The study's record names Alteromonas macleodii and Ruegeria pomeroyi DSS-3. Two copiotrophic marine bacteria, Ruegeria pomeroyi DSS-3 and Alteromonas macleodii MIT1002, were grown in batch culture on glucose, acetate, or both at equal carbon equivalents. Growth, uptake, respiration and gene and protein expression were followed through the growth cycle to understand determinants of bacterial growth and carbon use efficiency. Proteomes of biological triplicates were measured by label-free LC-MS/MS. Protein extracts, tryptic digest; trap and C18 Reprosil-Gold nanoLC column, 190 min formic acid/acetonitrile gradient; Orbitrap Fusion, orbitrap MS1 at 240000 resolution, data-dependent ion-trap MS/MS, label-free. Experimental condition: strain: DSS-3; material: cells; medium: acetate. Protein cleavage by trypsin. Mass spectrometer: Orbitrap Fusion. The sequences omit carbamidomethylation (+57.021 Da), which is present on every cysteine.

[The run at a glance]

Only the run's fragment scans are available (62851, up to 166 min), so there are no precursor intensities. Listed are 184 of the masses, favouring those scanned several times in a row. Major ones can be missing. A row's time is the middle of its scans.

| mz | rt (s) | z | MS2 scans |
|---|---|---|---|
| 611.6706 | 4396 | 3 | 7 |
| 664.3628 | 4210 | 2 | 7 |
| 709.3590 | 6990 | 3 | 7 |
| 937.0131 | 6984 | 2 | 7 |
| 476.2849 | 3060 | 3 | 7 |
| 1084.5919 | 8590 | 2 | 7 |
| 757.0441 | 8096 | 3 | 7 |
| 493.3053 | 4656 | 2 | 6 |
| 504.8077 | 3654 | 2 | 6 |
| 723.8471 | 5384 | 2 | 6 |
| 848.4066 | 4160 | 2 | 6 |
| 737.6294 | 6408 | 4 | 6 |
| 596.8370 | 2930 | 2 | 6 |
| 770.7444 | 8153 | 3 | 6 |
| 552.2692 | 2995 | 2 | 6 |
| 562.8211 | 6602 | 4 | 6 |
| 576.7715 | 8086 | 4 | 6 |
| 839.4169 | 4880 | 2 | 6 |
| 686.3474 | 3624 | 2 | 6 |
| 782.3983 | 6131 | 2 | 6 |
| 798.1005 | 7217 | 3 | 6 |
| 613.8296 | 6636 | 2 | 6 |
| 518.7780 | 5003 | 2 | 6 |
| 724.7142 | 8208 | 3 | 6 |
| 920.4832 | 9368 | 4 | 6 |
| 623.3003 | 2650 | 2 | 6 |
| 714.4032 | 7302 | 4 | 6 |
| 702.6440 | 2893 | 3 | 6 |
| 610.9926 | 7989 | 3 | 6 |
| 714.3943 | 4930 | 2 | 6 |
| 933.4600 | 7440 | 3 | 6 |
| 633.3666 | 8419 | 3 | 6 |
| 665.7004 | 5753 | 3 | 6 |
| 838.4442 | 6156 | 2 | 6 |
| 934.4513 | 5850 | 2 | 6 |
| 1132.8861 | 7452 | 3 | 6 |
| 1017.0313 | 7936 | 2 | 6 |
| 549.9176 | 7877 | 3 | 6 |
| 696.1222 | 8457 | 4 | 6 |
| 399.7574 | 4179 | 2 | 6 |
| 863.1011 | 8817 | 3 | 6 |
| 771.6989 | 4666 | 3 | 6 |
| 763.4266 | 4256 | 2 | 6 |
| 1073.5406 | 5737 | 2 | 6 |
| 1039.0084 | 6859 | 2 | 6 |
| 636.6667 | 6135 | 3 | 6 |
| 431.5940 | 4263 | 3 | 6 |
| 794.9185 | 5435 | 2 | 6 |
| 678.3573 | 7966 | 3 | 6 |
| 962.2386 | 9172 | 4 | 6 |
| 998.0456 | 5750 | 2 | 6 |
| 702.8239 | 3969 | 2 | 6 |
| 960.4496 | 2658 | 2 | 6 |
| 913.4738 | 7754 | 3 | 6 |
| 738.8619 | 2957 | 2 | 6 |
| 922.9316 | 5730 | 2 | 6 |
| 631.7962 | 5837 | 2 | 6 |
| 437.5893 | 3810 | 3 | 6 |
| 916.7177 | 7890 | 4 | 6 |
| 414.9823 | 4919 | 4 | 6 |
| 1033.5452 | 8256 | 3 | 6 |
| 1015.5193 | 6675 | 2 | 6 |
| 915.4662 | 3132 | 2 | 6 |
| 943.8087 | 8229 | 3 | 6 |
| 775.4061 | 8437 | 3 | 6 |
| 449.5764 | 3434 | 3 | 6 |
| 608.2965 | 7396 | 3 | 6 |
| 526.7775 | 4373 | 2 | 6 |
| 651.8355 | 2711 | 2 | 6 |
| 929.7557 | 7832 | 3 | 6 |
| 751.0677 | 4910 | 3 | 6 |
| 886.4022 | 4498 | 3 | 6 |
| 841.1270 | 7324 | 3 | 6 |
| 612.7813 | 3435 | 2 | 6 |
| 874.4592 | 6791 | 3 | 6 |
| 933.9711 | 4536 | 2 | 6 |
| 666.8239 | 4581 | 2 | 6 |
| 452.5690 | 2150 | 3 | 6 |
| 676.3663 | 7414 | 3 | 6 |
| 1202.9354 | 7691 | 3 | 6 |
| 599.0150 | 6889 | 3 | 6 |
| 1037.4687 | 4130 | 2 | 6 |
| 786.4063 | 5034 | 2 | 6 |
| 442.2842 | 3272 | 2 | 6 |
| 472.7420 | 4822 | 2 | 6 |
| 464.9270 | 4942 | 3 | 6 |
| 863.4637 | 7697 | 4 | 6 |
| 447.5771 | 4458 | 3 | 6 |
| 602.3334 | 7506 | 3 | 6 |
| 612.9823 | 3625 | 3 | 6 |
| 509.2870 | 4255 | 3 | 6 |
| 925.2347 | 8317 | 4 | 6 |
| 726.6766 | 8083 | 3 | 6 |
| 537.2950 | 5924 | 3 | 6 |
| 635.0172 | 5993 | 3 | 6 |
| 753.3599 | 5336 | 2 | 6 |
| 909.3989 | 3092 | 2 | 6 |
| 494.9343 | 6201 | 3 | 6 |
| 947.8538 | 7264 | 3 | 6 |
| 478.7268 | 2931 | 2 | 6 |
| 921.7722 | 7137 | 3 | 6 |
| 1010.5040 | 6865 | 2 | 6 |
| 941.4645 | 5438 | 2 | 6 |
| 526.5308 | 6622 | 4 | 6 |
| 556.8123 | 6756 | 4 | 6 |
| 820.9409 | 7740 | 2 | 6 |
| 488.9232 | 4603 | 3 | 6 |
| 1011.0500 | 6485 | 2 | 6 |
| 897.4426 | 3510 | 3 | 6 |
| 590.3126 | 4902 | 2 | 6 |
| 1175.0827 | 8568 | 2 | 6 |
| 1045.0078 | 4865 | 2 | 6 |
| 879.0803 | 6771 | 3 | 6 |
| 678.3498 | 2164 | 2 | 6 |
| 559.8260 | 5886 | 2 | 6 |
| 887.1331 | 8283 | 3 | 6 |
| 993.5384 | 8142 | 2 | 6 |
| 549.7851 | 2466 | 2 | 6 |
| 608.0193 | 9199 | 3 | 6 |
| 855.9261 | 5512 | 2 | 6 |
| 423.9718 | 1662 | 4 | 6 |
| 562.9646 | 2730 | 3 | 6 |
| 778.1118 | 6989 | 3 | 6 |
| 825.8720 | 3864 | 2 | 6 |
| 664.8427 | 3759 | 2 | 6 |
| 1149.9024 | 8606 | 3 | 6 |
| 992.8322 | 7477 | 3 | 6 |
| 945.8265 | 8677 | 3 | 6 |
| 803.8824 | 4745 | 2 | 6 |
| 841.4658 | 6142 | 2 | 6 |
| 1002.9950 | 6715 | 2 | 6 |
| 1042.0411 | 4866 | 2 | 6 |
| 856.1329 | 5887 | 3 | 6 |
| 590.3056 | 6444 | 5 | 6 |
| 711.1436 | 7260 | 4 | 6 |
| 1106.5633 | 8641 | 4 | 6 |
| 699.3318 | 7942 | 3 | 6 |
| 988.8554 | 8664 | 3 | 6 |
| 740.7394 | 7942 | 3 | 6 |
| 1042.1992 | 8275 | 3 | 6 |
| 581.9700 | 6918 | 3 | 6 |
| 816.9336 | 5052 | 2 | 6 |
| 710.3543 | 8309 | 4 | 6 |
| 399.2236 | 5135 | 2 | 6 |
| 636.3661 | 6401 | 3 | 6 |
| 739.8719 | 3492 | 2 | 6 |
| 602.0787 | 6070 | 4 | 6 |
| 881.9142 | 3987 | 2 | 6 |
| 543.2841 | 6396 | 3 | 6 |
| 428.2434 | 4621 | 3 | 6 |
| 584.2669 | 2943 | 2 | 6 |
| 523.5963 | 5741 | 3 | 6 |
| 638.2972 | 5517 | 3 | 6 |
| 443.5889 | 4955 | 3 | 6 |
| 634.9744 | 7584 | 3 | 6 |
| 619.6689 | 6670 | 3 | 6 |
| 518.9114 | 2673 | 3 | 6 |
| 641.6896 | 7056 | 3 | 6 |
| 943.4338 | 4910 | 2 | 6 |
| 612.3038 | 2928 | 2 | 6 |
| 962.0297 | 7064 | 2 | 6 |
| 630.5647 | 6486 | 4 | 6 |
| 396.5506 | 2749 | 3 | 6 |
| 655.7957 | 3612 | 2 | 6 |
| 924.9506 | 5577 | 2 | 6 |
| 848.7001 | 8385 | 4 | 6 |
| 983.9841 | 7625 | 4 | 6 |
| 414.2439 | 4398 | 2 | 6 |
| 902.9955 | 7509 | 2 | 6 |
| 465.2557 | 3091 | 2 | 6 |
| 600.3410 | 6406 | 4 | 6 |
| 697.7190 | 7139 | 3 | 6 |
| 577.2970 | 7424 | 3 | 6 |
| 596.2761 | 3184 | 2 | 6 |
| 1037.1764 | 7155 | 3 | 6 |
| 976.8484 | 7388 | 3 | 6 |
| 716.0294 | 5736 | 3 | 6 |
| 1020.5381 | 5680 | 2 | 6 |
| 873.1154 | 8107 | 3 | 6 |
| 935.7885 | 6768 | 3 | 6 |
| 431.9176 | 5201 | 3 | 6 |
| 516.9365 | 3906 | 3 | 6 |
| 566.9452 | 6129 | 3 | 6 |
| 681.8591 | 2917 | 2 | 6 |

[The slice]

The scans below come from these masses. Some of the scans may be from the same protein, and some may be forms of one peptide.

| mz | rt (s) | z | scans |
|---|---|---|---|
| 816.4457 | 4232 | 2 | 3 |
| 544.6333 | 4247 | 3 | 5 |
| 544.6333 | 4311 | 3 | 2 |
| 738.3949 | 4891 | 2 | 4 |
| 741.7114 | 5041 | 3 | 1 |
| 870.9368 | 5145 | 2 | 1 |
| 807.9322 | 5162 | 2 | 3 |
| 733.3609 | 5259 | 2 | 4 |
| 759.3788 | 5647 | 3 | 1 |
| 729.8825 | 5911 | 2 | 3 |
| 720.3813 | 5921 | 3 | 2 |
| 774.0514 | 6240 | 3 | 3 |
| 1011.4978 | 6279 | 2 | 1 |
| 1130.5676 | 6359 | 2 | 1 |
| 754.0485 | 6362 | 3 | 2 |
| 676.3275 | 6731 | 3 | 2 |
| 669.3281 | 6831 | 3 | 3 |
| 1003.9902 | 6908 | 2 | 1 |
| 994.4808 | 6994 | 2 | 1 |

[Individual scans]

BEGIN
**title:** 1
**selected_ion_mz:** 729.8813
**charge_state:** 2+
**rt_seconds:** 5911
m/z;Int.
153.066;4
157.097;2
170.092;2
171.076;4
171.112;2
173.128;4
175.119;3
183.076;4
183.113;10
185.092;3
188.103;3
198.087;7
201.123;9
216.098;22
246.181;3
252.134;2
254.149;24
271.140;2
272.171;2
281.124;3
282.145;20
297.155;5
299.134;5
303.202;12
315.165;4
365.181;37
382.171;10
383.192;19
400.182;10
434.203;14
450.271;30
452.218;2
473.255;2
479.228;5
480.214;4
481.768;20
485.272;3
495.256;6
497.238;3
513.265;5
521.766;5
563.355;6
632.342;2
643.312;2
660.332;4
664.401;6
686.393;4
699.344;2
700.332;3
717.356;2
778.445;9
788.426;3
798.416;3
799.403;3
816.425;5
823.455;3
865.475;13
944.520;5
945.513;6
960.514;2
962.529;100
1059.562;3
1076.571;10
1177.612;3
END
Annotation: y2 = 246.18; y3 = 303.20; y4 = 450.27; y5 = 563.36; y6 = 664.40; y7 = 778.45; y8 = 865.48; y9 = 962.53; y9^2 = 481.77; y10 = 1076.57; y11 = 1177.61; b2 = 183.08; b3 = 282.15; b4 = 383.19; b5 = 497.24; y9-H2O = 944.52; y9-NH3^2 = 473.26; b4-H2O = 365.18; b5-H2O = 479.23; a3 = 254.15; internal GV = 157.10; internal AV = 171.11; internal VT-CO = 173.13; internal VT-H2O = 183.11; internal PS = 185.09; internal TN-CO = 188.10; internal TN-H2O = 198.09; internal VT = 201.12; internal TN = 216.10; internal NPS-H2O = 281.12; internal VTN-H2O = 297.16; internal NPS = 299.13; internal VTN = 315.17; internal TNPS = 400.18; internal PSNTI = 513.27; internal PSNTIF = 660.33
Possible identities:
1. [-17.0265]-QAVTNPSNTIFGVK, probability 99%
From: Chaperone protein DnaK (dnaK, Q5LWJ6)

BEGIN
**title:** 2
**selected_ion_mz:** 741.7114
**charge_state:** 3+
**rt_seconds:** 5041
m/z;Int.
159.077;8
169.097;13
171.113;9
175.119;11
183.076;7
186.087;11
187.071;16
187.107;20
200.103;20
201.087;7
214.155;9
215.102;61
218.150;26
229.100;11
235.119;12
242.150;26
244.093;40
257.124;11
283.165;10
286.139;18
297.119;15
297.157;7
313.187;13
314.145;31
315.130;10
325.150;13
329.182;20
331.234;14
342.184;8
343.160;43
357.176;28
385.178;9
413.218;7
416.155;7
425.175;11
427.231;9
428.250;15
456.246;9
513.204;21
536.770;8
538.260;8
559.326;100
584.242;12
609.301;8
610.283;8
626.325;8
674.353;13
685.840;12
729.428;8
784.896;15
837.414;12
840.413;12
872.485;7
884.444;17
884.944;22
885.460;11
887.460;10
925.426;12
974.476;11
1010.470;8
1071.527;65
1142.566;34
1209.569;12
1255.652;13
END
Annotation: y2 = 218.15; y3 = 331.23; y5 = 559.33; y6 = 674.35; y7 = 837.41; y8 = 974.48; y9 = 1071.53; y10 = 1142.57; y11 = 1255.65; y14^2 = 784.90; y16^2 = 884.44; b2 = 215.10; b3 = 286.14; b4 = 343.16; b5 = 456.25; b9 = 840.41; b4-H2O = 325.15; a2 = 187.11; a5 = 428.25; internal DA-CO = 159.08; internal AP = 169.10; internal GI = 171.11; internal QG = 186.09; internal DA = 187.07; internal AQ = 200.10; internal QI-CO = 214.16; internal PM = 229.10; internal PH = 235.12; internal QI = 242.15; internal DAG = 244.09; internal QQ = 257.12; internal IAQ = 313.19; internal QGQ = 314.15; internal PML = 342.18; internal DAGI = 357.18; internal PMLA = 413.22; internal HYD = 416.16; internal GQQI = 427.23; y16^2 13C = 884.94
Possible identities:
1. VDAGIAQGQQIAPHYDPMLAK, probability 99%
From: Acetyl-CoA carboxylase, biotin carboxylase, putative (SPO0579, Q5LVW6)

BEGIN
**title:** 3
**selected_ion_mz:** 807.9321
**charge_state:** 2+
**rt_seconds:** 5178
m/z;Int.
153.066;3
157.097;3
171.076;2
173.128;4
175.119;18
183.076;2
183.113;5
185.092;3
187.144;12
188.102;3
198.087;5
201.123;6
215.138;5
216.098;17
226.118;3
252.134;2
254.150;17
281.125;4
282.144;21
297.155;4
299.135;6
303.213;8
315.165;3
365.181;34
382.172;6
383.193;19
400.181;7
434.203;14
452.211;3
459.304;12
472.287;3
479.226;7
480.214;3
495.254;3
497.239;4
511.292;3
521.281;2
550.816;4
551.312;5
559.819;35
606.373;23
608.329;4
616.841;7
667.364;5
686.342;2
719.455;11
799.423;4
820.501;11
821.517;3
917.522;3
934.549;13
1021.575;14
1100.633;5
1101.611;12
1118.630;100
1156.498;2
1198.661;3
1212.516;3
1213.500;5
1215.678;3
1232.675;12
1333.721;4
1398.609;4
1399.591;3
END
Compared with scan 1, this peptide measures about 156.10 Da heavier. Recurring here: that scan's b2, b3, b4 and b5. Shifted by that mass: scan 1's y3 to 459.30 (y4 here), y4 to 606.37 (y5 here), y5 to 719.46 (y6 here), y6 to 820.50 (y7 here), y7 to 934.55 (y8 here).
Annotation: y1 = 175.12; y2 = 303.21; y4 = 459.30; y5 = 606.37; y6 = 719.46; y7 = 820.50; y8 = 934.55; y9 = 1021.58; y9^2 = 511.29; y10 = 1118.63; y10^2 = 559.82; y11 = 1232.68; y11^2 = 616.84; y12 = 1333.72; y12^2 = 667.36; b2 = 183.08; b3 = 282.14; b4 = 383.19; b5 = 497.24; y8-NH3 = 917.52; y10-NH3 = 1101.61; y10-H2O^2 = 550.82; y11-NH3^2 = 608.33; b4-H2O = 365.18; b5-H2O = 479.23; a3 = 254.15; prec-NH3^2 = 799.42; internal GV = 157.10; internal VT-CO = 173.13; internal VT-H2O = 183.11; internal PS = 185.09; internal TI-CO = 187.14; internal TN-CO = 188.10; internal TN-H2O = 198.09; internal VT = 201.12; internal TI = 215.14; internal TN = 216.10; internal NPS-H2O = 281.13; internal VTN-H2O = 297.16; internal NPS = 299.14; internal VTN = 315.17; internal TNPS = 400.18
Possible identities:
1. [-17.0265]-QAVTNPSNTIFGVKR, probability 99%
From: Chaperone protein DnaK (dnaK, Q5LWJ6)

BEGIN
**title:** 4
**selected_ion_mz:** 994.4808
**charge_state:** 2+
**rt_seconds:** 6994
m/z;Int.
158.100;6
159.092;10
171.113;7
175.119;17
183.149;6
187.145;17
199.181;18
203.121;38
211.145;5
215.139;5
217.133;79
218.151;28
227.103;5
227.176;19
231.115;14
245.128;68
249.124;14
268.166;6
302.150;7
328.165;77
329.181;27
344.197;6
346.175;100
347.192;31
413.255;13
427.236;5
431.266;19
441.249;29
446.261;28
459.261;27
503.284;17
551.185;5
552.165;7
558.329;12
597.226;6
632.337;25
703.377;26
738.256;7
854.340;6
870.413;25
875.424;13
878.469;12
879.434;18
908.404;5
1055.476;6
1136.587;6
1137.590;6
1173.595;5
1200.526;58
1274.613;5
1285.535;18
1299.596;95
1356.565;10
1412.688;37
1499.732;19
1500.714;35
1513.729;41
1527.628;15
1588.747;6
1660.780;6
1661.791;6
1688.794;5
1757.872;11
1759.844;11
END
Annotation: y2 = 218.15; y3 = 347.19; y4 = 446.26; y5 = 632.34; y6 = 703.38; y8 = 875.42; y12 = 1200.53; y13 = 1299.60; y14 = 1412.69; y15 = 1513.73; y16 = 1660.78; y17 = 1757.87; y17^2 = 879.43; b2 = 231.12; b3 = 328.17; y3-H2O = 329.18; y17-H2O^2 = 870.41; a2 = 203.12; internal TI-CO = 187.15; internal TI = 215.14; internal PF-CO = 217.13; internal PF = 245.13; internal FT = 249.12; internal VPF = 344.20; internal PFT = 346.18; internal PFTI = 459.26; internal PFTIV = 558.33; Imm-W = 159.09; y16 13C = 1661.79
Possible identities:
1. MVPFTIVNGGN[-17.0265]GDAWVEAK, probability 35%
2. MVPFTIVN[-17.0265]GGNGDAWVEAK, probability 35%
3. other, probability 30%
The doubt is over which residue is modified.
From: Chaperone protein DnaK (dnaK, Q5LWJ6), if the peptide is right

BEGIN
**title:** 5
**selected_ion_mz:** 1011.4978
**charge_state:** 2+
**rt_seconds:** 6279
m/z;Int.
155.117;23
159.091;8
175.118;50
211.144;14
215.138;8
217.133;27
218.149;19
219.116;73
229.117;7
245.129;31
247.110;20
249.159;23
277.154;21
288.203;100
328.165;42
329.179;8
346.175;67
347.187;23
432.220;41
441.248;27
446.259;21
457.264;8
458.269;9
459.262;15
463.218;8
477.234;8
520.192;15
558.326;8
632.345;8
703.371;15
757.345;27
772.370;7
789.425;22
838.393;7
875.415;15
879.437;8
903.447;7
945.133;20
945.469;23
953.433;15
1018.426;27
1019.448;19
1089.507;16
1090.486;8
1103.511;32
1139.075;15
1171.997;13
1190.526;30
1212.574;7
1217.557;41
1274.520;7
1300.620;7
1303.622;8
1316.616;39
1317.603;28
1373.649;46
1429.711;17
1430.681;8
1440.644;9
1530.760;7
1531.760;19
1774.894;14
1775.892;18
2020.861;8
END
Annotation: y2 = 218.15; y3 = 347.19; y4 = 446.26; y5 = 632.35; y6 = 703.37; y8 = 875.42; y11 = 1103.51; y12 = 1217.56; y13 = 1316.62; y14 = 1429.71; y15 = 1530.76; y17 = 1774.89; b2 = 247.11; y3-H2O = 329.18; y17-NH3^2 = 879.44; b13-H2O = 1300.62; a2 = 219.12; internal PFT-H2O = 328.17; internal PFT = 346.18; internal PFTI = 459.26; internal PFTIV = 558.33; Imm-W = 159.09; y15 13C = 1531.76; y17 13C = 1775.89
Possible identities:
1. M[+15.9949]VPFTIVNGGNGDAWVEAK isolated at M+1, probability 99%
From: Chaperone protein DnaK (dnaK, Q5LWJ6)

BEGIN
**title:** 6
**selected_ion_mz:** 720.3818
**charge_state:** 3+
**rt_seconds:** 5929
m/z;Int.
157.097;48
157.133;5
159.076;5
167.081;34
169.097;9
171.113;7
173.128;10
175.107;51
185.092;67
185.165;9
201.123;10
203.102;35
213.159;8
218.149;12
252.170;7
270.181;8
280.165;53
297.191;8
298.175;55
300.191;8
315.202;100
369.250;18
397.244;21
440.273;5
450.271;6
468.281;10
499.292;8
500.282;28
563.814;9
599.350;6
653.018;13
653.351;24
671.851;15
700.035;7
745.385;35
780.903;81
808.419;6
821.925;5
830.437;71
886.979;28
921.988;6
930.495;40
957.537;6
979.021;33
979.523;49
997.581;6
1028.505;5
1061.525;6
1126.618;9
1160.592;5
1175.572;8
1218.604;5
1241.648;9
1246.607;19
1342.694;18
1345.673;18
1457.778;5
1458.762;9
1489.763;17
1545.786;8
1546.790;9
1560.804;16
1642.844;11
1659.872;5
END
Annotation: y2 = 218.15; y3 = 315.20; y5 = 500.28; y9 = 997.58; y9^2 = 499.29; y10 = 1126.62; y10^2 = 563.81; y11 = 1241.65; y12 = 1342.69; y12^2 = 671.85; y13 = 1489.76; y13^2 = 745.39; y16^2 = 886.98; y17^2 = 930.50; y18^2 = 979.02; y18^3 = 653.02; b2 = 203.10; b14^2 = 780.90; b15^2 = 830.44; y2-NH3 = 201.12; y3-H2O = 297.19; y3-NH3 = 298.18; y17-NH3^2 = 921.99; b2-H2O = 185.09; b15-NH3 = 1642.84; b15-NH3^2 = 821.93; a2 = 175.11; internal VG = 157.10; internal PA = 169.10; internal VA = 171.11; internal IV-CO = 185.17; internal IV = 213.16; internal LVG = 270.18; internal SIV = 300.19; internal PSIV = 397.24; internal PSIVA = 468.28; y18^3 13C = 653.35; y18^2 13C = 979.52
Possible identities:
1. TTPSIVAFTDEERLVGQPAK, probability 99%
From: Chaperone protein DnaK (dnaK, Q5LWJ6)

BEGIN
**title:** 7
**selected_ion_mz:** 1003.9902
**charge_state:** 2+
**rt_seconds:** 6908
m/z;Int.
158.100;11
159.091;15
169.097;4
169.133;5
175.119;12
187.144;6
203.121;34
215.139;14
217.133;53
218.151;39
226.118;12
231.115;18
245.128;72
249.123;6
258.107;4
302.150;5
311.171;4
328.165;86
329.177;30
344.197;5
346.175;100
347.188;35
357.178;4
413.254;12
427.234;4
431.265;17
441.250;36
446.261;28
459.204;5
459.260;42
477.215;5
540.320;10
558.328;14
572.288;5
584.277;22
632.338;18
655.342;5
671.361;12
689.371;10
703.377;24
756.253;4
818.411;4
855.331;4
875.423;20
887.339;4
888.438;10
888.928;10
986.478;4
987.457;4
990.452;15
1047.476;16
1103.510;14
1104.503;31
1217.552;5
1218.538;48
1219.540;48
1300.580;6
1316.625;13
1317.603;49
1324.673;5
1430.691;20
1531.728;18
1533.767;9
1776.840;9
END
Annotation: y2 = 218.15; y3 = 347.19; y4 = 446.26; y5 = 632.34; y6 = 703.38; y7 = 818.41; y8 = 875.42; y11 = 1103.51; y12 = 1217.55; y13 = 1316.63; y3-H2O = 329.18; b4-CH4SO = 427.23; internal VPF = 344.20; Imm-W = 159.09
Possible identities:
1. M[+15.9949]VPFSIVNGGNGDAWVEAK, probability 65%
2. MVP[+15.9949]FSIVNGGNGDAWVEAK, probability 25%
The doubt is over which residue is modified.
From: a variant or close relative of Chaperone protein DnaK (dnaK, Q5LWJ6)

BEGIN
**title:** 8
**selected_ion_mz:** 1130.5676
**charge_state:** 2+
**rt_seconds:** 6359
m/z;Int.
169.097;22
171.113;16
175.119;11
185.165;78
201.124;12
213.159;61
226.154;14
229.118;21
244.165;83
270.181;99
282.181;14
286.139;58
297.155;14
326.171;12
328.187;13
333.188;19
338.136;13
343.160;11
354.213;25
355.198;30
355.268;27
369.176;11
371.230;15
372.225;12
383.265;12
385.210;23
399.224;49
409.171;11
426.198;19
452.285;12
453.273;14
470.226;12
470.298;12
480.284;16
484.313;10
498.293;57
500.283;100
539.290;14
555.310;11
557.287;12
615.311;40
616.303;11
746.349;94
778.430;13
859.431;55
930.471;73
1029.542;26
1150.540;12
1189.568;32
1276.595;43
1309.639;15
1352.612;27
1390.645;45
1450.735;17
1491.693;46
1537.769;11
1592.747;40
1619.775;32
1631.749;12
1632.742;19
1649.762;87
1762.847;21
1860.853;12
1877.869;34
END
Annotation: y2 = 244.17; y3 = 372.23; y5 = 500.28; y6 = 615.31; y7 = 746.35; y8 = 859.43; y9 = 930.47; y10 = 1029.54; y11 = 1189.57; y12 = 1276.60; y13 = 1390.65; y14 = 1491.69; y15 = 1592.75; y16 = 1649.76; y17 = 1762.85; y18 = 1877.87; b2 = 213.16; b3 = 270.18; b4 = 383.27; b5 = 498.29; y2-H2O = 226.15; y3-H2O = 354.21; y3-NH3 = 355.20; y16-H2O = 1631.75; y16-NH3 = 1632.74; y18-NH3 = 1860.85; b5-H2O = 480.28; a2 = 185.17; a4 = 355.27; a5 = 470.30; internal IG = 171.11; internal ID-CO = 201.12; internal ID = 229.12; internal GID = 286.14; internal AQP = 297.16; internal IGID = 399.22
Possible identities:
1. VIGIDLGTTNSCVAIMDGAQPK, probability 99%
From: Chaperone protein DnaK (dnaK, Q5LWJ6)

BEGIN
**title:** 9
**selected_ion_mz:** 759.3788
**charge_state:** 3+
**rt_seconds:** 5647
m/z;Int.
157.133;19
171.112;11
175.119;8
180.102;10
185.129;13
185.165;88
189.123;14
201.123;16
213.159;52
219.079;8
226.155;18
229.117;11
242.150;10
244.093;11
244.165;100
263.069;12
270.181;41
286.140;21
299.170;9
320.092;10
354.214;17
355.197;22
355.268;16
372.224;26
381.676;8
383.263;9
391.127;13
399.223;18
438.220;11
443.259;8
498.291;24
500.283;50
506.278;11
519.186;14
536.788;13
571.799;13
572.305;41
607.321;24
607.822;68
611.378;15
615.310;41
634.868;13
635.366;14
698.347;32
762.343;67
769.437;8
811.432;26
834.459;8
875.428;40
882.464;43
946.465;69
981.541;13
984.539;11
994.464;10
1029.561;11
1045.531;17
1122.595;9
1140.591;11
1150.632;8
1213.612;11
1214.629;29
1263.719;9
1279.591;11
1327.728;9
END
Relative to scan 8, the neutral mass is about 15.99 Da heavier. The peaks in common include scan 8's b2, b3, b4, b5, y2, y3, y5 and y6. Shifted by that mass: that scan's y7 to 762.34, y8 to 875.43, y9 to 946.47, y10 to 1045.53.
Annotation: y2 = 244.17; y3 = 372.22; y4 = 443.26; y5 = 500.28; y6 = 615.31; y7 = 762.34; y7^2 = 381.68; y8 = 875.43; y8^2 = 438.22; y9 = 946.47; y10 = 1045.53; b2 = 213.16; b3 = 270.18; b4 = 383.26; b5 = 498.29; b6 = 611.38; b8 = 769.44; b10 = 984.54; y2-H2O = 226.16; y3-H2O = 354.21; y3-NH3 = 355.20; y7-CH4SO = 698.35; y8-CH4SO = 811.43; y9-CH4SO = 882.46; y10-CH4SO = 981.54; a2 = 185.17; a4 = 355.27; internal AI-CO = 157.13; internal IG = 171.11; internal AI = 185.13; internal ID-CO = 201.12; internal ID = 229.12; internal DGA = 244.09; internal M[+15.9949]D = 263.07; internal GID = 286.14; internal M[+15.9949]DG = 320.09; internal M[+15.9949]DGA = 391.13; internal IGID = 399.22
Possible identities:
1. VIGIDLGTTNSCVAIM[+15.9949]DGAQPK, probability 99%
From: Chaperone protein DnaK (dnaK, Q5LWJ6)

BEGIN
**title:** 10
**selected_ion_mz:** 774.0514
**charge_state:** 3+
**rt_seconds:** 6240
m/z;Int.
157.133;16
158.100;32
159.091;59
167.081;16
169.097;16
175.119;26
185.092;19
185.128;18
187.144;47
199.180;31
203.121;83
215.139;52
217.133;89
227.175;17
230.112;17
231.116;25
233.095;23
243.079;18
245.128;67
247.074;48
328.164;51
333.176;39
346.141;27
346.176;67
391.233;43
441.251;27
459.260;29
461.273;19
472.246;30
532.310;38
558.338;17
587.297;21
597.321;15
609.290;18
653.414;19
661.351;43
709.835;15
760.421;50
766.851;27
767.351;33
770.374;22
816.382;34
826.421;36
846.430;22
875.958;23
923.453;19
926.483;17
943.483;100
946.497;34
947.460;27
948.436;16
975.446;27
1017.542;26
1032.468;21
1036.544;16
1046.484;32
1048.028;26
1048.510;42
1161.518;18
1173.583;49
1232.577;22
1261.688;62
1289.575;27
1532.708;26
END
Annotation: y3 = 333.18; y4 = 461.27; y5 = 532.31; y6 = 661.35; y7 = 760.42; y8 = 946.50; y9 = 1017.54; y14^2 = 709.84; y15 = 1532.71; y15^2 = 766.85; y16^2 = 816.38; y18^2 = 923.45; b2 = 231.12; b3 = 328.16; a2 = 203.12; internal PFT = 346.18; internal PFTI = 459.26; Imm-W = 159.09; y15^2 13C = 767.35
Possible identities:
1. MVPFTIVNGGN[+0.9840]GDAWVEAKGEK, probability 75%
2. MVPFTIVN[+0.9840]GGNGDAWVEAKGEK, probability 15%
The doubt is over which residue is modified.
From: Chaperone protein DnaK (dnaK, Q5LWJ6)

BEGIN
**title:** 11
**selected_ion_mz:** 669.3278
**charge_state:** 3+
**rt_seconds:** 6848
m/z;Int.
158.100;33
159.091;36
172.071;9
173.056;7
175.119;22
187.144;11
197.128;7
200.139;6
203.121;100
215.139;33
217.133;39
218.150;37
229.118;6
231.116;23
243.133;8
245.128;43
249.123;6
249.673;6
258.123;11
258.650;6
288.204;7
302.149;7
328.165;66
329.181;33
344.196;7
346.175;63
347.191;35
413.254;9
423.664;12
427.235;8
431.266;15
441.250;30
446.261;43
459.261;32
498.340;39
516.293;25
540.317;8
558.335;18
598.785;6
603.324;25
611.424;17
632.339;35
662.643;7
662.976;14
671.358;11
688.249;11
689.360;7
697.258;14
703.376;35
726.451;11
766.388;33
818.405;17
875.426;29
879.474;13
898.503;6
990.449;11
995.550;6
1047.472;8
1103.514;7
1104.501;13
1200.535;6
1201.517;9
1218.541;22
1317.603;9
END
Annotation: y2 = 218.15; y3 = 347.19; y4 = 446.26; y5 = 632.34; y6 = 703.38; y7 = 818.41; y8 = 875.43; y9 = 990.45; y10 = 1047.47; y11 = 1104.50; y12 = 1218.54; y13 = 1317.60; b2 = 231.12; b3 = 328.17; b6 = 689.36; y2-H2O = 200.14; y3-H2O = 329.18; y12-H2O = 1200.54; y12-NH3 = 1201.52; b6-H2O = 671.36; a2 = 203.12; internal NG = 172.07; internal GN[+0.9840] = 173.06; internal TI-CO = 187.14; internal VP = 197.13; internal TI = 215.14; internal PF-CO = 217.13; internal VE = 229.12; internal PF = 245.13; internal FT = 249.12; internal AW = 258.12; internal VPF = 344.20; internal PFT = 346.18; internal PFTI = 459.26; Imm-W = 159.09
Possible identities:
1. MVPFTIVNGGN[+0.9840]GDAWVEAK, probability 98%
From: Chaperone protein DnaK (dnaK, Q5LWJ6)

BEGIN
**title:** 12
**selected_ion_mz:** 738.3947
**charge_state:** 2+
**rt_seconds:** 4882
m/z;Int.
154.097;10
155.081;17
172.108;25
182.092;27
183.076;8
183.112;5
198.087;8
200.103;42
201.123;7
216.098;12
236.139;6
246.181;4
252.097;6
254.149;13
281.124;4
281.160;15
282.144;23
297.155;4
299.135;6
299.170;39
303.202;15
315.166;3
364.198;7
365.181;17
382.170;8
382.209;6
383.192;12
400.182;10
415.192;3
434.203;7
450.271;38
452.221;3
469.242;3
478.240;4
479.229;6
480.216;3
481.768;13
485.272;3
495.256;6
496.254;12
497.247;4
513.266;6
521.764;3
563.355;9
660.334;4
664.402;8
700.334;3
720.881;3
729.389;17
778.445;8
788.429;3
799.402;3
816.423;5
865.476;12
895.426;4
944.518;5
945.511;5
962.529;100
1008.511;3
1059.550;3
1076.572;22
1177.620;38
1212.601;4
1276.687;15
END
Compared with scan 1, the neutral mass is about 17.03 Da heavier. Recurring here: that scan's y5, y6, y7, y8, y9, y9^2, y10 and y11. Shifted by that mass: that scan's b2 to 200.10, b3 to 299.17.
Annotation: y2 = 246.18; y3 = 303.20; y4 = 450.27; y5 = 563.36; y6 = 664.40; y7 = 778.45; y8 = 865.48; y9 = 962.53; y9^2 = 481.77; y10 = 1076.57; y11 = 1177.62; y12 = 1276.69; b2 = 200.10; b3 = 299.17; y9-H2O = 944.52; y9-NH3 = 945.51; y10-NH3 = 1059.55; b2-H2O = 182.09; b2-NH3 = 183.08; b3-H2O = 281.16; b3-NH3 = 282.14; b4-H2O = 382.21; b4-NH3 = 383.19; b5-H2O = 496.25; b9-H2O = 895.43; b10-H2O = 1008.51; b12-H2O = 1212.60; a2 = 172.11; prec-H2O^2 = 729.39; internal VT-H2O = 183.11; internal TN-H2O = 198.09; internal VT = 201.12; internal TN = 216.10; internal NPS-H2O = 281.12; internal VTN-H2O = 297.16; internal NPS = 299.14; internal VTN = 315.17; internal TNPS = 400.18; internal PSNTI = 513.27; internal PSNTIF = 660.33
Possible identities:
1. QAVTNPSNTIFGVK, probability 99%
From: Chaperone protein DnaK (dnaK, Q5LWJ6)

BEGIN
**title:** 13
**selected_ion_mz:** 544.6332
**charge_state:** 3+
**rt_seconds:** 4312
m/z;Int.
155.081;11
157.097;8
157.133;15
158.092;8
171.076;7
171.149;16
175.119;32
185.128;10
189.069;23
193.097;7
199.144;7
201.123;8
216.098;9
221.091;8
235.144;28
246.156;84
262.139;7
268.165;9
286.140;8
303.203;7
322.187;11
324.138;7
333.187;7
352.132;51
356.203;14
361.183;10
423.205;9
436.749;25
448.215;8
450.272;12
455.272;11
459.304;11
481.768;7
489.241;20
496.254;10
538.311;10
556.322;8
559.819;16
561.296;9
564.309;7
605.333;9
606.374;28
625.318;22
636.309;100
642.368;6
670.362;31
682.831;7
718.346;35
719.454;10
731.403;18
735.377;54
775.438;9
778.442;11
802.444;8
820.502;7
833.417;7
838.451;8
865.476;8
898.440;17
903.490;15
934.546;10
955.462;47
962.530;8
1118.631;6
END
Compared with scan 12, the neutral mass is about 156.10 Da heavier. Shared peaks include scan 12's y3, y4, y7, y8, y9 and y9^2. Shifted by that mass: that scan's b2 to 356.20 (b3 here), b3 to 455.27 (b4 here).
Annotation: y3 = 303.20; y4 = 450.27; y7 = 778.44; y8 = 865.48; y9 = 962.53; y9^2 = 481.77; b3 = 356.20; b4 = 455.27; b5 = 556.32; b6 = 670.36; b5-H2O = 538.31; a6 = 642.37
Possible identities:
1. RQAVTNPSNTIFGVK, probability 70%
2. QAVTNPSNTIFGVKR, probability 15%
The evidence is split between these peptides.
From: Chaperone protein DnaK (dnaK, Q5LWJ6), if the peptide is right
Further peaks fit a co-eluting peptide: MGYVFQDAR [z=2] - y1 = 175.12; b2 = 189.07; y2 = 246.16; b3 = 352.13; y3 = 361.18; y4 = 489.24; y5 = 636.31; y6 = 735.38; y7 = 898.44; y8 = 955.46

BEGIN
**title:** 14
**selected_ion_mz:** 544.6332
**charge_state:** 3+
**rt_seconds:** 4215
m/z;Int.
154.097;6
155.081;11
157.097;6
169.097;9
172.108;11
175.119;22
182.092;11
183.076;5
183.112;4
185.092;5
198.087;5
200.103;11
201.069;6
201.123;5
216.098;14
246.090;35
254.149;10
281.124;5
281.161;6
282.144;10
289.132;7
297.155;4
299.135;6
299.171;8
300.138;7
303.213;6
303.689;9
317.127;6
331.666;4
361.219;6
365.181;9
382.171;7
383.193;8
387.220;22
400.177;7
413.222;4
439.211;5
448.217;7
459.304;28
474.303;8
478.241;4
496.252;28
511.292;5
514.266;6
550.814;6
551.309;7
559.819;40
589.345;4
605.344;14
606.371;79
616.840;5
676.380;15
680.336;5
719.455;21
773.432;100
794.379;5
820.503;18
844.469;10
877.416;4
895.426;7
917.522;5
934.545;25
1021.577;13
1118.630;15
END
Compared with scan 3, this peptide measures about 17.03 Da heavier. The peaks in common include that scan's y6, y7, y8, y9, y9^2, y10, y10^2 and y11^2. Shifted by that mass: that scan's b2 to 200.10, b3 to 299.17, b5 to 514.27.
Annotation: y1 = 175.12; y2 = 303.21; y4 = 459.30; y5 = 606.37; y5^2 = 303.69; y6 = 719.46; y7 = 820.50; y8 = 934.55; y9 = 1021.58; y9^2 = 511.29; y10 = 1118.63; y10^2 = 559.82; y11^2 = 616.84; b2 = 200.10; b3 = 299.17; b5 = 514.27; y5-NH3 = 589.35; y8-NH3 = 917.52; y10-H2O^2 = 550.81; y10-NH3^2 = 551.31; b2-H2O = 182.09; b2-NH3 = 183.08; b3-H2O = 281.16; b3-NH3 = 282.14; b4-NH3 = 383.19; b5-H2O = 496.25; b7-H2O = 680.34; b8-H2O = 794.38; b9-H2O = 895.43; a2 = 172.11; internal GV = 157.10; internal VT-H2O = 183.11; internal PS = 185.09; internal TN-H2O = 198.09; internal VT = 201.12; internal TN = 216.10; internal NPS-H2O = 281.12; internal NPS = 299.14
Possible identities:
1. QAVTNPSNTIFGVKR, probability 99%
From: Chaperone protein DnaK (dnaK, Q5LWJ6)
Further peaks fit a co-eluting peptide: GGMAPAMIVSR [z=2] - b3 = 246.09; b4 = 317.13; y3 = 361.22; y4 = 474.30; y5 = 605.34; y6 = 676.38; y7 = 773.43; y8 = 844.47

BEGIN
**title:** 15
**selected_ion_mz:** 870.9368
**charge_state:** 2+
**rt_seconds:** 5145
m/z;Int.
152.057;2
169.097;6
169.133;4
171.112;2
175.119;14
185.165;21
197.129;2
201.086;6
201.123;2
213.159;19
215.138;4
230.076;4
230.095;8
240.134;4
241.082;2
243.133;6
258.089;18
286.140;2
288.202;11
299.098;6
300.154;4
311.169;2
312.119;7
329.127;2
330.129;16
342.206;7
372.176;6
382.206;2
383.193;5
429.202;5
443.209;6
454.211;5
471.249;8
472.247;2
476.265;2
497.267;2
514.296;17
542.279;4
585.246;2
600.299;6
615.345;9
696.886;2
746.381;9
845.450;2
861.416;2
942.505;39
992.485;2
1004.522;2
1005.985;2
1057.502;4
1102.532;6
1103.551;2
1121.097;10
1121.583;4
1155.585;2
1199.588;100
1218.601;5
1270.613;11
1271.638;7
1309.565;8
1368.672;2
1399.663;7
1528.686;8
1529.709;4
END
Annotation: y1 = 175.12; y2 = 288.20; y4 = 514.30; y5 = 615.35; y6 = 746.38; y7 = 845.45; y8 = 942.51; y9 = 1102.53; y10 = 1199.59; y10^2 = 600.30; y11 = 1270.61; y12 = 1399.66; y13 = 1528.69; b2 = 213.16; b3 = 342.21; b4 = 471.25; b5 = 542.28; y4-NH3 = 497.27; a2 = 185.17; internal AP = 169.10; internal PV-CO = 169.13; internal PV = 197.13; internal EA = 201.09; internal IE-CO = 215.14; internal PC-CO = 230.10; internal IE = 243.13; internal PC = 258.09; internal EEA-H2O = 312.12; internal APC = 329.13; internal EEA = 330.13; internal IEE = 372.18; internal IEEA = 443.21; internal PCPV = 454.21
Possible identities:
1. VIEEAPCPVMTPELR, probability 99%
From: Acetyl-CoA carboxylase, biotin carboxylase, putative (SPO0579, Q5LVW6)

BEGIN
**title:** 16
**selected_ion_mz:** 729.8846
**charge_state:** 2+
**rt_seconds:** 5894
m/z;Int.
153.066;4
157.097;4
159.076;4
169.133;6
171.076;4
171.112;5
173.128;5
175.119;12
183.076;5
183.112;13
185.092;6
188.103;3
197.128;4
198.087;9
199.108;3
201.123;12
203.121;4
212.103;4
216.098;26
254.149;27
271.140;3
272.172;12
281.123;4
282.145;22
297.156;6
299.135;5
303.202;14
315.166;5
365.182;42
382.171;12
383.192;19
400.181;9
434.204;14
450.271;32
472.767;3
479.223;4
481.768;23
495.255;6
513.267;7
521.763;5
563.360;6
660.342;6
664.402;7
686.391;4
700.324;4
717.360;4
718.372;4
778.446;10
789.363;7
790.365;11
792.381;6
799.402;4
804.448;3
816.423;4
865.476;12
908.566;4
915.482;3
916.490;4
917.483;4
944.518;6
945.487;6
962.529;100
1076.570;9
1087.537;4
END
The same precursor as scan 1 and at about the same time. The peaks in common include that scan's y4, y5, y6, y7, y8, y9, y9^2 and y10.
Annotation: y3 = 303.20; y4 = 450.27; y5 = 563.36; y6 = 664.40; y7 = 778.45; y8 = 865.48; y9 = 962.53; y9^2 = 481.77; y10 = 1076.57; b2 = 183.08; b3 = 282.15; b4 = 383.19; y9-H2O = 944.52; y9-H2O^2 = 472.77; b4-H2O = 365.18; b5-H2O = 479.22; a3 = 254.15; internal GV = 157.10; internal AV = 171.11; internal VT-CO = 173.13; internal VT-H2O = 183.11; internal PS = 185.09; internal TN-CO = 188.10; internal TN-H2O = 198.09; internal VT = 201.12; internal NP = 212.10; internal TN = 216.10; internal NPS-H2O = 281.12; internal VTN-H2O = 297.16; internal NPS = 299.14; internal VTN = 315.17; internal TNPS = 400.18; internal PSNTI = 513.27
Possible identities:
1. [-17.0265]-QAVTNPSNTIFGVK, probability 99%
From: Chaperone protein DnaK (dnaK, Q5LWJ6)

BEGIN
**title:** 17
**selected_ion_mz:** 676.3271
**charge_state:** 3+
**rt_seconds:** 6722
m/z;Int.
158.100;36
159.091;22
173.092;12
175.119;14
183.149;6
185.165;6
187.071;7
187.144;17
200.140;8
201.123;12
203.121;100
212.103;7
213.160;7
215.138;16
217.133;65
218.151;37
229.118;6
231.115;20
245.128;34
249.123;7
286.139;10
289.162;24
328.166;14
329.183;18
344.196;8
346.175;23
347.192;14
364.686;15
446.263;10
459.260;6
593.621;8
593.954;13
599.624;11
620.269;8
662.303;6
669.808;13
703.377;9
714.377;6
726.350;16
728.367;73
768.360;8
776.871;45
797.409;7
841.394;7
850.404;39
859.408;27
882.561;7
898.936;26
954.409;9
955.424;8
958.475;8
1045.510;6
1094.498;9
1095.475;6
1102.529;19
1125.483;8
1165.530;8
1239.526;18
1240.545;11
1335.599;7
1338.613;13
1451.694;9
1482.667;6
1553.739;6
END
Relative to scan 11, this peptide measures about 21.00 Da heavier. Shared peaks include scan 11's b2, b3, y2, y3, y4 and y6. Moved by the same mass: scan 11's y11 to 1125.48, y12 to 1239.53, y13 to 1338.61.
Annotation: y2 = 218.15; y3 = 347.19; y4 = 446.26; y6 = 703.38; y11 = 1125.48; y12 = 1239.53; y12^2 = 620.27; y13 = 1338.61; y13^2 = 669.81; y14 = 1451.69; y14^2 = 726.35; y15^2 = 776.87; y16^2 = 850.40; y17^2 = 898.94; y17^3 = 599.62; b2 = 231.12; b3 = 328.17; y2-H2O = 200.14; y2-NH3 = 201.12; y3-H2O = 329.18; y15-NH3^2 = 768.36; y16-H2O^2 = 841.39; a2 = 203.12; internal IV-CO = 185.17; internal TI-CO = 187.14; internal IV = 213.16; internal TI = 215.14; internal PF-CO = 217.13; internal VE = 229.12; internal PF = 245.13; internal FT = 249.12; internal VPF = 344.20; internal PFT = 346.18; internal PFTI = 459.26; Imm-W = 159.09
Possible identities:
1. MVPFTIVNGGNGDAWVEAK plus a sodium ion in place of a proton (+21.982 Da), site not determined, probability 90%
From: Chaperone protein DnaK (dnaK, Q5LWJ6)

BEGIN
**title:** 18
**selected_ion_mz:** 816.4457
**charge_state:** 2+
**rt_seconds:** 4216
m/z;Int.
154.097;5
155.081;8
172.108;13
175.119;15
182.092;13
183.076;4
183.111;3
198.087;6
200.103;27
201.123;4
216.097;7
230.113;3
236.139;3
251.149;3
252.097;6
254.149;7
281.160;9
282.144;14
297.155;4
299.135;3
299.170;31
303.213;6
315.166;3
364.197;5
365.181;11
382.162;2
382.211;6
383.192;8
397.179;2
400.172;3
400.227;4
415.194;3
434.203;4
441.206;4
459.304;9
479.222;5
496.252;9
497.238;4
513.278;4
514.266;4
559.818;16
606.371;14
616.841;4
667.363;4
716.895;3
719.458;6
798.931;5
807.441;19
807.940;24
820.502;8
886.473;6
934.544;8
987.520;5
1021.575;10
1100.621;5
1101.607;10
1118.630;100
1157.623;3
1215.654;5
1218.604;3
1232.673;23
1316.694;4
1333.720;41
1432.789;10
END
Same neutral mass as scan 14, at another charge and at about the same time. The peaks in common include scan 14's y5, y6, y7, y8, y9, y10, y10^2 and y11^2.
Annotation: y1 = 175.12; y2 = 303.21; y4 = 459.30; y5 = 606.37; y6 = 719.46; y7 = 820.50; y8 = 934.54; y9 = 1021.58; y10 = 1118.63; y10^2 = 559.82; y11 = 1232.67; y11^2 = 616.84; y12 = 1333.72; y12^2 = 667.36; y13 = 1432.79; y13^2 = 716.90; b2 = 200.10; b3 = 299.17; b5 = 514.27; y10-H2O = 1100.62; y10-NH3 = 1101.61; y11-NH3 = 1215.65; y12-NH3 = 1316.69; b2-H2O = 182.09; b2-NH3 = 183.08; b3-H2O = 281.16; b3-NH3 = 282.14; b4-H2O = 382.21; b4-NH3 = 383.19; b5-H2O = 496.25; b5-NH3 = 497.24; a2 = 172.11; prec-H2O^2 = 807.44; prec-NH3^2 = 807.94; internal VT-H2O = 183.11; internal TN-H2O = 198.09; internal VT = 201.12; internal TN = 216.10; internal VTN-H2O = 297.16; internal NPS = 299.14; internal VTN = 315.17
Possible identities:
1. QAVTNPSNTIFGVKR, probability 99%
From: Chaperone protein DnaK (dnaK, Q5LWJ6)

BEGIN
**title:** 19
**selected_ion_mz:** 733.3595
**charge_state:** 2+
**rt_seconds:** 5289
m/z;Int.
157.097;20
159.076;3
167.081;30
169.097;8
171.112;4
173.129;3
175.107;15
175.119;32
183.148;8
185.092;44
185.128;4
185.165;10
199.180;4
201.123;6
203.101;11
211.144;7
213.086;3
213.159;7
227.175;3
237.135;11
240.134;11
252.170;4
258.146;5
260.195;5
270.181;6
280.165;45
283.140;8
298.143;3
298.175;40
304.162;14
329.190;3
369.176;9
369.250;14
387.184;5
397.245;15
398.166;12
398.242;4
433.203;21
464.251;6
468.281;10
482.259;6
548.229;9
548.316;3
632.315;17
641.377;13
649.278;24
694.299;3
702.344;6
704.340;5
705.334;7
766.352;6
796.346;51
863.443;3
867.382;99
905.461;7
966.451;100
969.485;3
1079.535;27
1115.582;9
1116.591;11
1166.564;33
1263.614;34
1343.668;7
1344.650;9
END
Against scan 6, the neutral mass is about 693.42 Da lighter. Recurring here: that scan's b2. Moved by the same mass: scan 6's y9 to 304.16 (y2 here), y10 to 433.20 (y3 here), y11 to 548.23 (y4 here), y12 to 649.28 (y5 here), y13 to 796.35 (y6 here).
Annotation: y1 = 175.12; y2 = 304.16; y3 = 433.20; y4 = 548.23; y5 = 649.28; y6 = 796.35; y7 = 867.38; y8 = 966.45; y9 = 1079.54; y10 = 1166.56; y11 = 1263.61; y11^2 = 632.32; b2 = 203.10; b4 = 387.18; b2-H2O = 185.09; b4-H2O = 369.18; b5-H2O = 482.26; a2 = 175.11; internal VA = 171.11; internal SI-CO = 173.13; internal IV-CO = 185.17; internal SI = 201.12; internal IV = 213.16; internal PSI-H2O = 280.17; internal PSI = 298.18; internal PSIV = 397.25; internal PSIVA = 468.28
Possible identities:
1. TTPSIVAFTDEER, probability 99%
From: Chaperone protein DnaK (dnaK, Q5LWJ6)

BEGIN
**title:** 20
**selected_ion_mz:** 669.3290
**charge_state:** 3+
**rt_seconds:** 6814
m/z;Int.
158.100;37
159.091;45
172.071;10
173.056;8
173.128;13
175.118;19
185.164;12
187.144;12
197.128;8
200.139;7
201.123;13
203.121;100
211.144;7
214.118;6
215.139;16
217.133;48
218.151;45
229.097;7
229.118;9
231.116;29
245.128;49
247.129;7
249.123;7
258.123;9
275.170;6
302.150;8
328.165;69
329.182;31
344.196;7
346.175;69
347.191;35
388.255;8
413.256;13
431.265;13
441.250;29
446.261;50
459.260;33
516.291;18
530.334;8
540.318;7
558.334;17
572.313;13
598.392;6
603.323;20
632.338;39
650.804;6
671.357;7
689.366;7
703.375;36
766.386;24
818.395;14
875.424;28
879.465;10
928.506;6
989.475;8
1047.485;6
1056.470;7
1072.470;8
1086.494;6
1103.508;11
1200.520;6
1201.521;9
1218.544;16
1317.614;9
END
Same precursor as scan 11. A modification may sit on another residue here, which would move the fragments between the two sites. The peaks in common include that scan's y3, y4, y5, y6, y7, y8, y12 and y13.
Annotation: y2 = 218.15; y3 = 347.19; y4 = 446.26; y5 = 632.34; y6 = 703.38; y7 = 818.40; y8 = 875.42; y9 = 989.48; y11 = 1103.51; y12 = 1218.54; y13 = 1317.61; b2 = 231.12; b3 = 328.17; b6 = 689.37; y2-H2O = 200.14; y2-NH3 = 201.12; y3-H2O = 329.18; y11-NH3 = 1086.49; y12-H2O = 1200.52; y12-NH3 = 1201.52; b6-H2O = 671.36; a2 = 203.12; internal GN = 172.07; internal N[+0.9840]G = 173.06; internal TI-CO = 187.14; internal VP = 197.13; internal TI = 215.14; internal PF-CO = 217.13; internal VE = 229.12; internal PF = 245.13; internal FT = 249.12; internal AW = 258.12; internal VPF = 344.20; internal PFT = 346.18; internal PFTI = 459.26; Imm-W = 159.09
Possible identities:
1. MVPFTIVN[+0.9840]GGNGDAWVEAK, probability 90%
2. MVPFTIVNGGN[+0.9840]GDAWVEAK, probability 5%
The doubt is over which residue is modified.
From: Chaperone protein DnaK (dnaK, Q5LWJ6)

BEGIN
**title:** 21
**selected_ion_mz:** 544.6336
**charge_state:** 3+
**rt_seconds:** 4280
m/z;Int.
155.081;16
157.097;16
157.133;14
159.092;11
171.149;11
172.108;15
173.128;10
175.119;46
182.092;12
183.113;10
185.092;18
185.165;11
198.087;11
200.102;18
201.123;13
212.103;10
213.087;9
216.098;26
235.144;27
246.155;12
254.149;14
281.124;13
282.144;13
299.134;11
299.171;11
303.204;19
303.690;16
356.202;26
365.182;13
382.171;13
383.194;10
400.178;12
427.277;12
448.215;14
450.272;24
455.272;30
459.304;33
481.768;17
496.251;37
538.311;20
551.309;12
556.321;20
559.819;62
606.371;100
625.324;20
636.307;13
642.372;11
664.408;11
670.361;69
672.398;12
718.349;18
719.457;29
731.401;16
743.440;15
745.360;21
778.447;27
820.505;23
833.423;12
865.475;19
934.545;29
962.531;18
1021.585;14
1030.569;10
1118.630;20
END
Same precursor as scan 14. The peaks in common include that scan's y5, y5^2, y6, y7, y8, y9, y10 and y10^2.
Annotation: y1 = 175.12; y4 = 459.30; y5 = 606.37; y5^2 = 303.69; y6 = 719.46; y7 = 820.51; y8 = 934.55; y9 = 1021.59; y10 = 1118.63; y10^2 = 559.82; b2 = 200.10; b3 = 299.17; y10-NH3^2 = 551.31; b2-H2O = 182.09; b3-NH3 = 282.14; b4-NH3 = 383.19; b5-H2O = 496.25; a2 = 172.11; internal NPS-H2O = 281.12; internal NPS = 299.13
Possible identities:
1. QAVTNPSNTIFGVKR, probability 99%
From: Chaperone protein DnaK (dnaK, Q5LWJ6)

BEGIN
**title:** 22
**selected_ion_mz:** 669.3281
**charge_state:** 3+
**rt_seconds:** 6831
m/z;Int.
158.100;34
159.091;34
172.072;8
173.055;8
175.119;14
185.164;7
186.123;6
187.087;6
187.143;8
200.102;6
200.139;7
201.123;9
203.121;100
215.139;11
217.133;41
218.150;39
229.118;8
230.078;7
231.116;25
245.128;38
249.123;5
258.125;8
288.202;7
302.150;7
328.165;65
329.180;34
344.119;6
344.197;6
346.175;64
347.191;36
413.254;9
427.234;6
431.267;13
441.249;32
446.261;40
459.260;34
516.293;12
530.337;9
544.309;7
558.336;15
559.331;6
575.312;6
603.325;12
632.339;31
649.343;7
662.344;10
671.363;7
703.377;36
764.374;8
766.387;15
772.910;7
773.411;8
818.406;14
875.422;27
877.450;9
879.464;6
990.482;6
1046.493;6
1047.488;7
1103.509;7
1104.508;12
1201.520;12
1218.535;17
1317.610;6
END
Same precursor as scan 11 and at about the same time. A modification may sit on another residue here, which would move the fragments between the two sites. The peaks in common include scan 11's y3, y4, y5, y6, y7, y8, y12 and y13.
Annotation: y2 = 218.15; y3 = 347.19; y4 = 446.26; y5 = 632.34; y6 = 703.38; y7 = 818.41; y8 = 875.42; y10 = 1046.49; y11 = 1103.51; y12 = 1218.54; y13 = 1317.61; b2 = 231.12; b3 = 328.17; y2-H2O = 200.14; y2-NH3 = 201.12; y3-H2O = 329.18; y12-NH3 = 1201.52; b6-H2O = 671.36; a2 = 203.12; internal GN = 172.07; internal N[+0.9840]G = 173.06; internal TI-CO = 187.14; internal TI = 215.14; internal PF-CO = 217.13; internal VE = 229.12; internal N[+0.9840]GG = 230.08; internal PF = 245.13; internal FT = 249.12; internal AW = 258.13; internal N[+0.9840]GGN = 344.12; internal VPF = 344.20; internal PFT = 346.18; internal PFTI = 459.26; Imm-W = 159.09; y10 13C = 1047.49
Possible identities:
1. MVPFTIVN[+0.9840]GGNGDAWVEAK, probability 85%
2. MVPFTIVNGGN[+0.9840]GDAWVEAK, probability 10%
The doubt is over which residue is modified.
From: Chaperone protein DnaK (dnaK, Q5LWJ6)

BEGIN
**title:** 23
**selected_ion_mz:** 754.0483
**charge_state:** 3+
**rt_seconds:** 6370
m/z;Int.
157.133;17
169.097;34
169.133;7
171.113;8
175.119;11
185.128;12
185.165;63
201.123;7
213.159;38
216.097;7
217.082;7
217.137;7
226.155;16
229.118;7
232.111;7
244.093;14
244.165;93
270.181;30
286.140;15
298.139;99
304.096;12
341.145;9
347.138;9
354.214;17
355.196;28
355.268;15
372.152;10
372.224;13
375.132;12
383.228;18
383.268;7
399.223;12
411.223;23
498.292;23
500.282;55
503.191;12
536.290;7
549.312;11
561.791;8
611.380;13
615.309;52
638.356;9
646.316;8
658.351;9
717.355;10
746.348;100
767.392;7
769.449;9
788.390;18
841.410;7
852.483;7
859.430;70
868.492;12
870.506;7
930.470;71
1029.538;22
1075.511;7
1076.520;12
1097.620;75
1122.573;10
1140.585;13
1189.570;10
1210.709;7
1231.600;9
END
Same neutral mass as scan 8, at another charge and at about the same time. Recurring here: that scan's y3, y5, y6, y7, y8, y9, y10 and y11.
Annotation: y2 = 244.17; y3 = 372.22; y5 = 500.28; y6 = 615.31; y7 = 746.35; y8 = 859.43; y9 = 930.47; y10 = 1029.54; y11 = 1189.57; b2 = 213.16; b3 = 270.18; b4 = 383.27; b5 = 498.29; b6 = 611.38; b8 = 769.45; b12 = 1231.60; y2-H2O = 226.16; y3-H2O = 354.21; y3-NH3 = 355.20; b9-H2O = 852.48; a2 = 185.17; a4 = 355.27; internal AI-CO = 157.13; internal IG = 171.11; internal AI = 185.13; internal ID-CO = 201.12; internal TN = 216.10; internal ID = 229.12; internal DGA = 244.09; internal GID = 286.14; internal MDG = 304.10; internal SCV = 347.14; internal DGAQ = 372.15; internal MDGA = 375.13; internal IGID = 399.22
Possible identities:
1. VIGIDLGTTNSCVAIMDGAQPK, probability 99%
From: Chaperone protein DnaK (dnaK, Q5LWJ6)

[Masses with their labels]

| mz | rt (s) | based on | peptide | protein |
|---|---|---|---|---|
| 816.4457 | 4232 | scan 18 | QAVTNPSNTIFGVKR | dnaK |
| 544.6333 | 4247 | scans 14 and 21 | QAVTNPSNTIFGVKR | dnaK |
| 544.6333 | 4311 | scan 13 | RQAVTNPSNTIFGVK (uncertain) | dnaK, if the peptide is right |
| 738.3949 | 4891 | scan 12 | QAVTNPSNTIFGVK | dnaK |
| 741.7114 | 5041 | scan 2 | VDAGIAQGQQIAPHYDPMLAK | Acetyl-CoA carboxylase, biotin carboxylase, putative (Q5LVW6) |
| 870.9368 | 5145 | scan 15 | VIEEAPCPVMTPELR | Acetyl-CoA carboxylase, biotin carboxylase, putative (Q5LVW6) |
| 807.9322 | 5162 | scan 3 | [-17.0265]-QAVTNPSNTIFGVKR | dnaK |
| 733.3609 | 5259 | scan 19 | TTPSIVAFTDEER | dnaK |
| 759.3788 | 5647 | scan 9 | VIGIDLGTTNSCVAIM[+15.9949]DGAQPK | dnaK |
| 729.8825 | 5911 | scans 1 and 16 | [-17.0265]-QAVTNPSNTIFGVK | dnaK |
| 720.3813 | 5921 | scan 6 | TTPSIVAFTDEERLVGQPAK | dnaK |
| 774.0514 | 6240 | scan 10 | MVPFTIVNGGN[+0.9840]GDAWVEAKGEK (site uncertain) | dnaK |
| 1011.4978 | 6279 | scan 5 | M[+15.9949]VPFTIVNGGNGDAWVEAK isolated at M+1 | dnaK |
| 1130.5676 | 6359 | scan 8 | VIGIDLGTTNSCVAIMDGAQPK | dnaK |
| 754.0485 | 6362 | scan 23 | VIGIDLGTTNSCVAIMDGAQPK | dnaK |
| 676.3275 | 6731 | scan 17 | MVPFTIVNGGNGDAWVEAK + a sodium ion in place of a proton (+21.982 Da) (site open) | dnaK |
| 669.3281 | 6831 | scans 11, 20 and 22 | MVPFTIVNGGN[+0.9840]GDAWVEAK | dnaK |
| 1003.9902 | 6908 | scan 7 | M[+15.9949]VPFSIVNGGNGDAWVEAK (site uncertain) | a variant or close relative of dnaK |
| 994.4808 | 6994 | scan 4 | MVPFTIVNGGN[-17.0265]GDAWVEAK (only a guess) | dnaK, if the peptide is right |

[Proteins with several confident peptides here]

- Scans 1, 3, 5, 6, 7, 8, 9, 10, 11, 12, 14, 16, 17, 18, 19, 20, 21, 22 and 23: 8 peptides of Chaperone protein DnaK (dnaK, Q5LWJ6) or of its close relatives. Scans 4 and 13 may belong here too.
- Scans 2 and 15: 2 peptides of Acetyl-CoA carboxylase, biotin carboxylase, putative (SPO0579, Q5LVW6). These scans cover residues 240-254 and 370-390 of its 660 residues.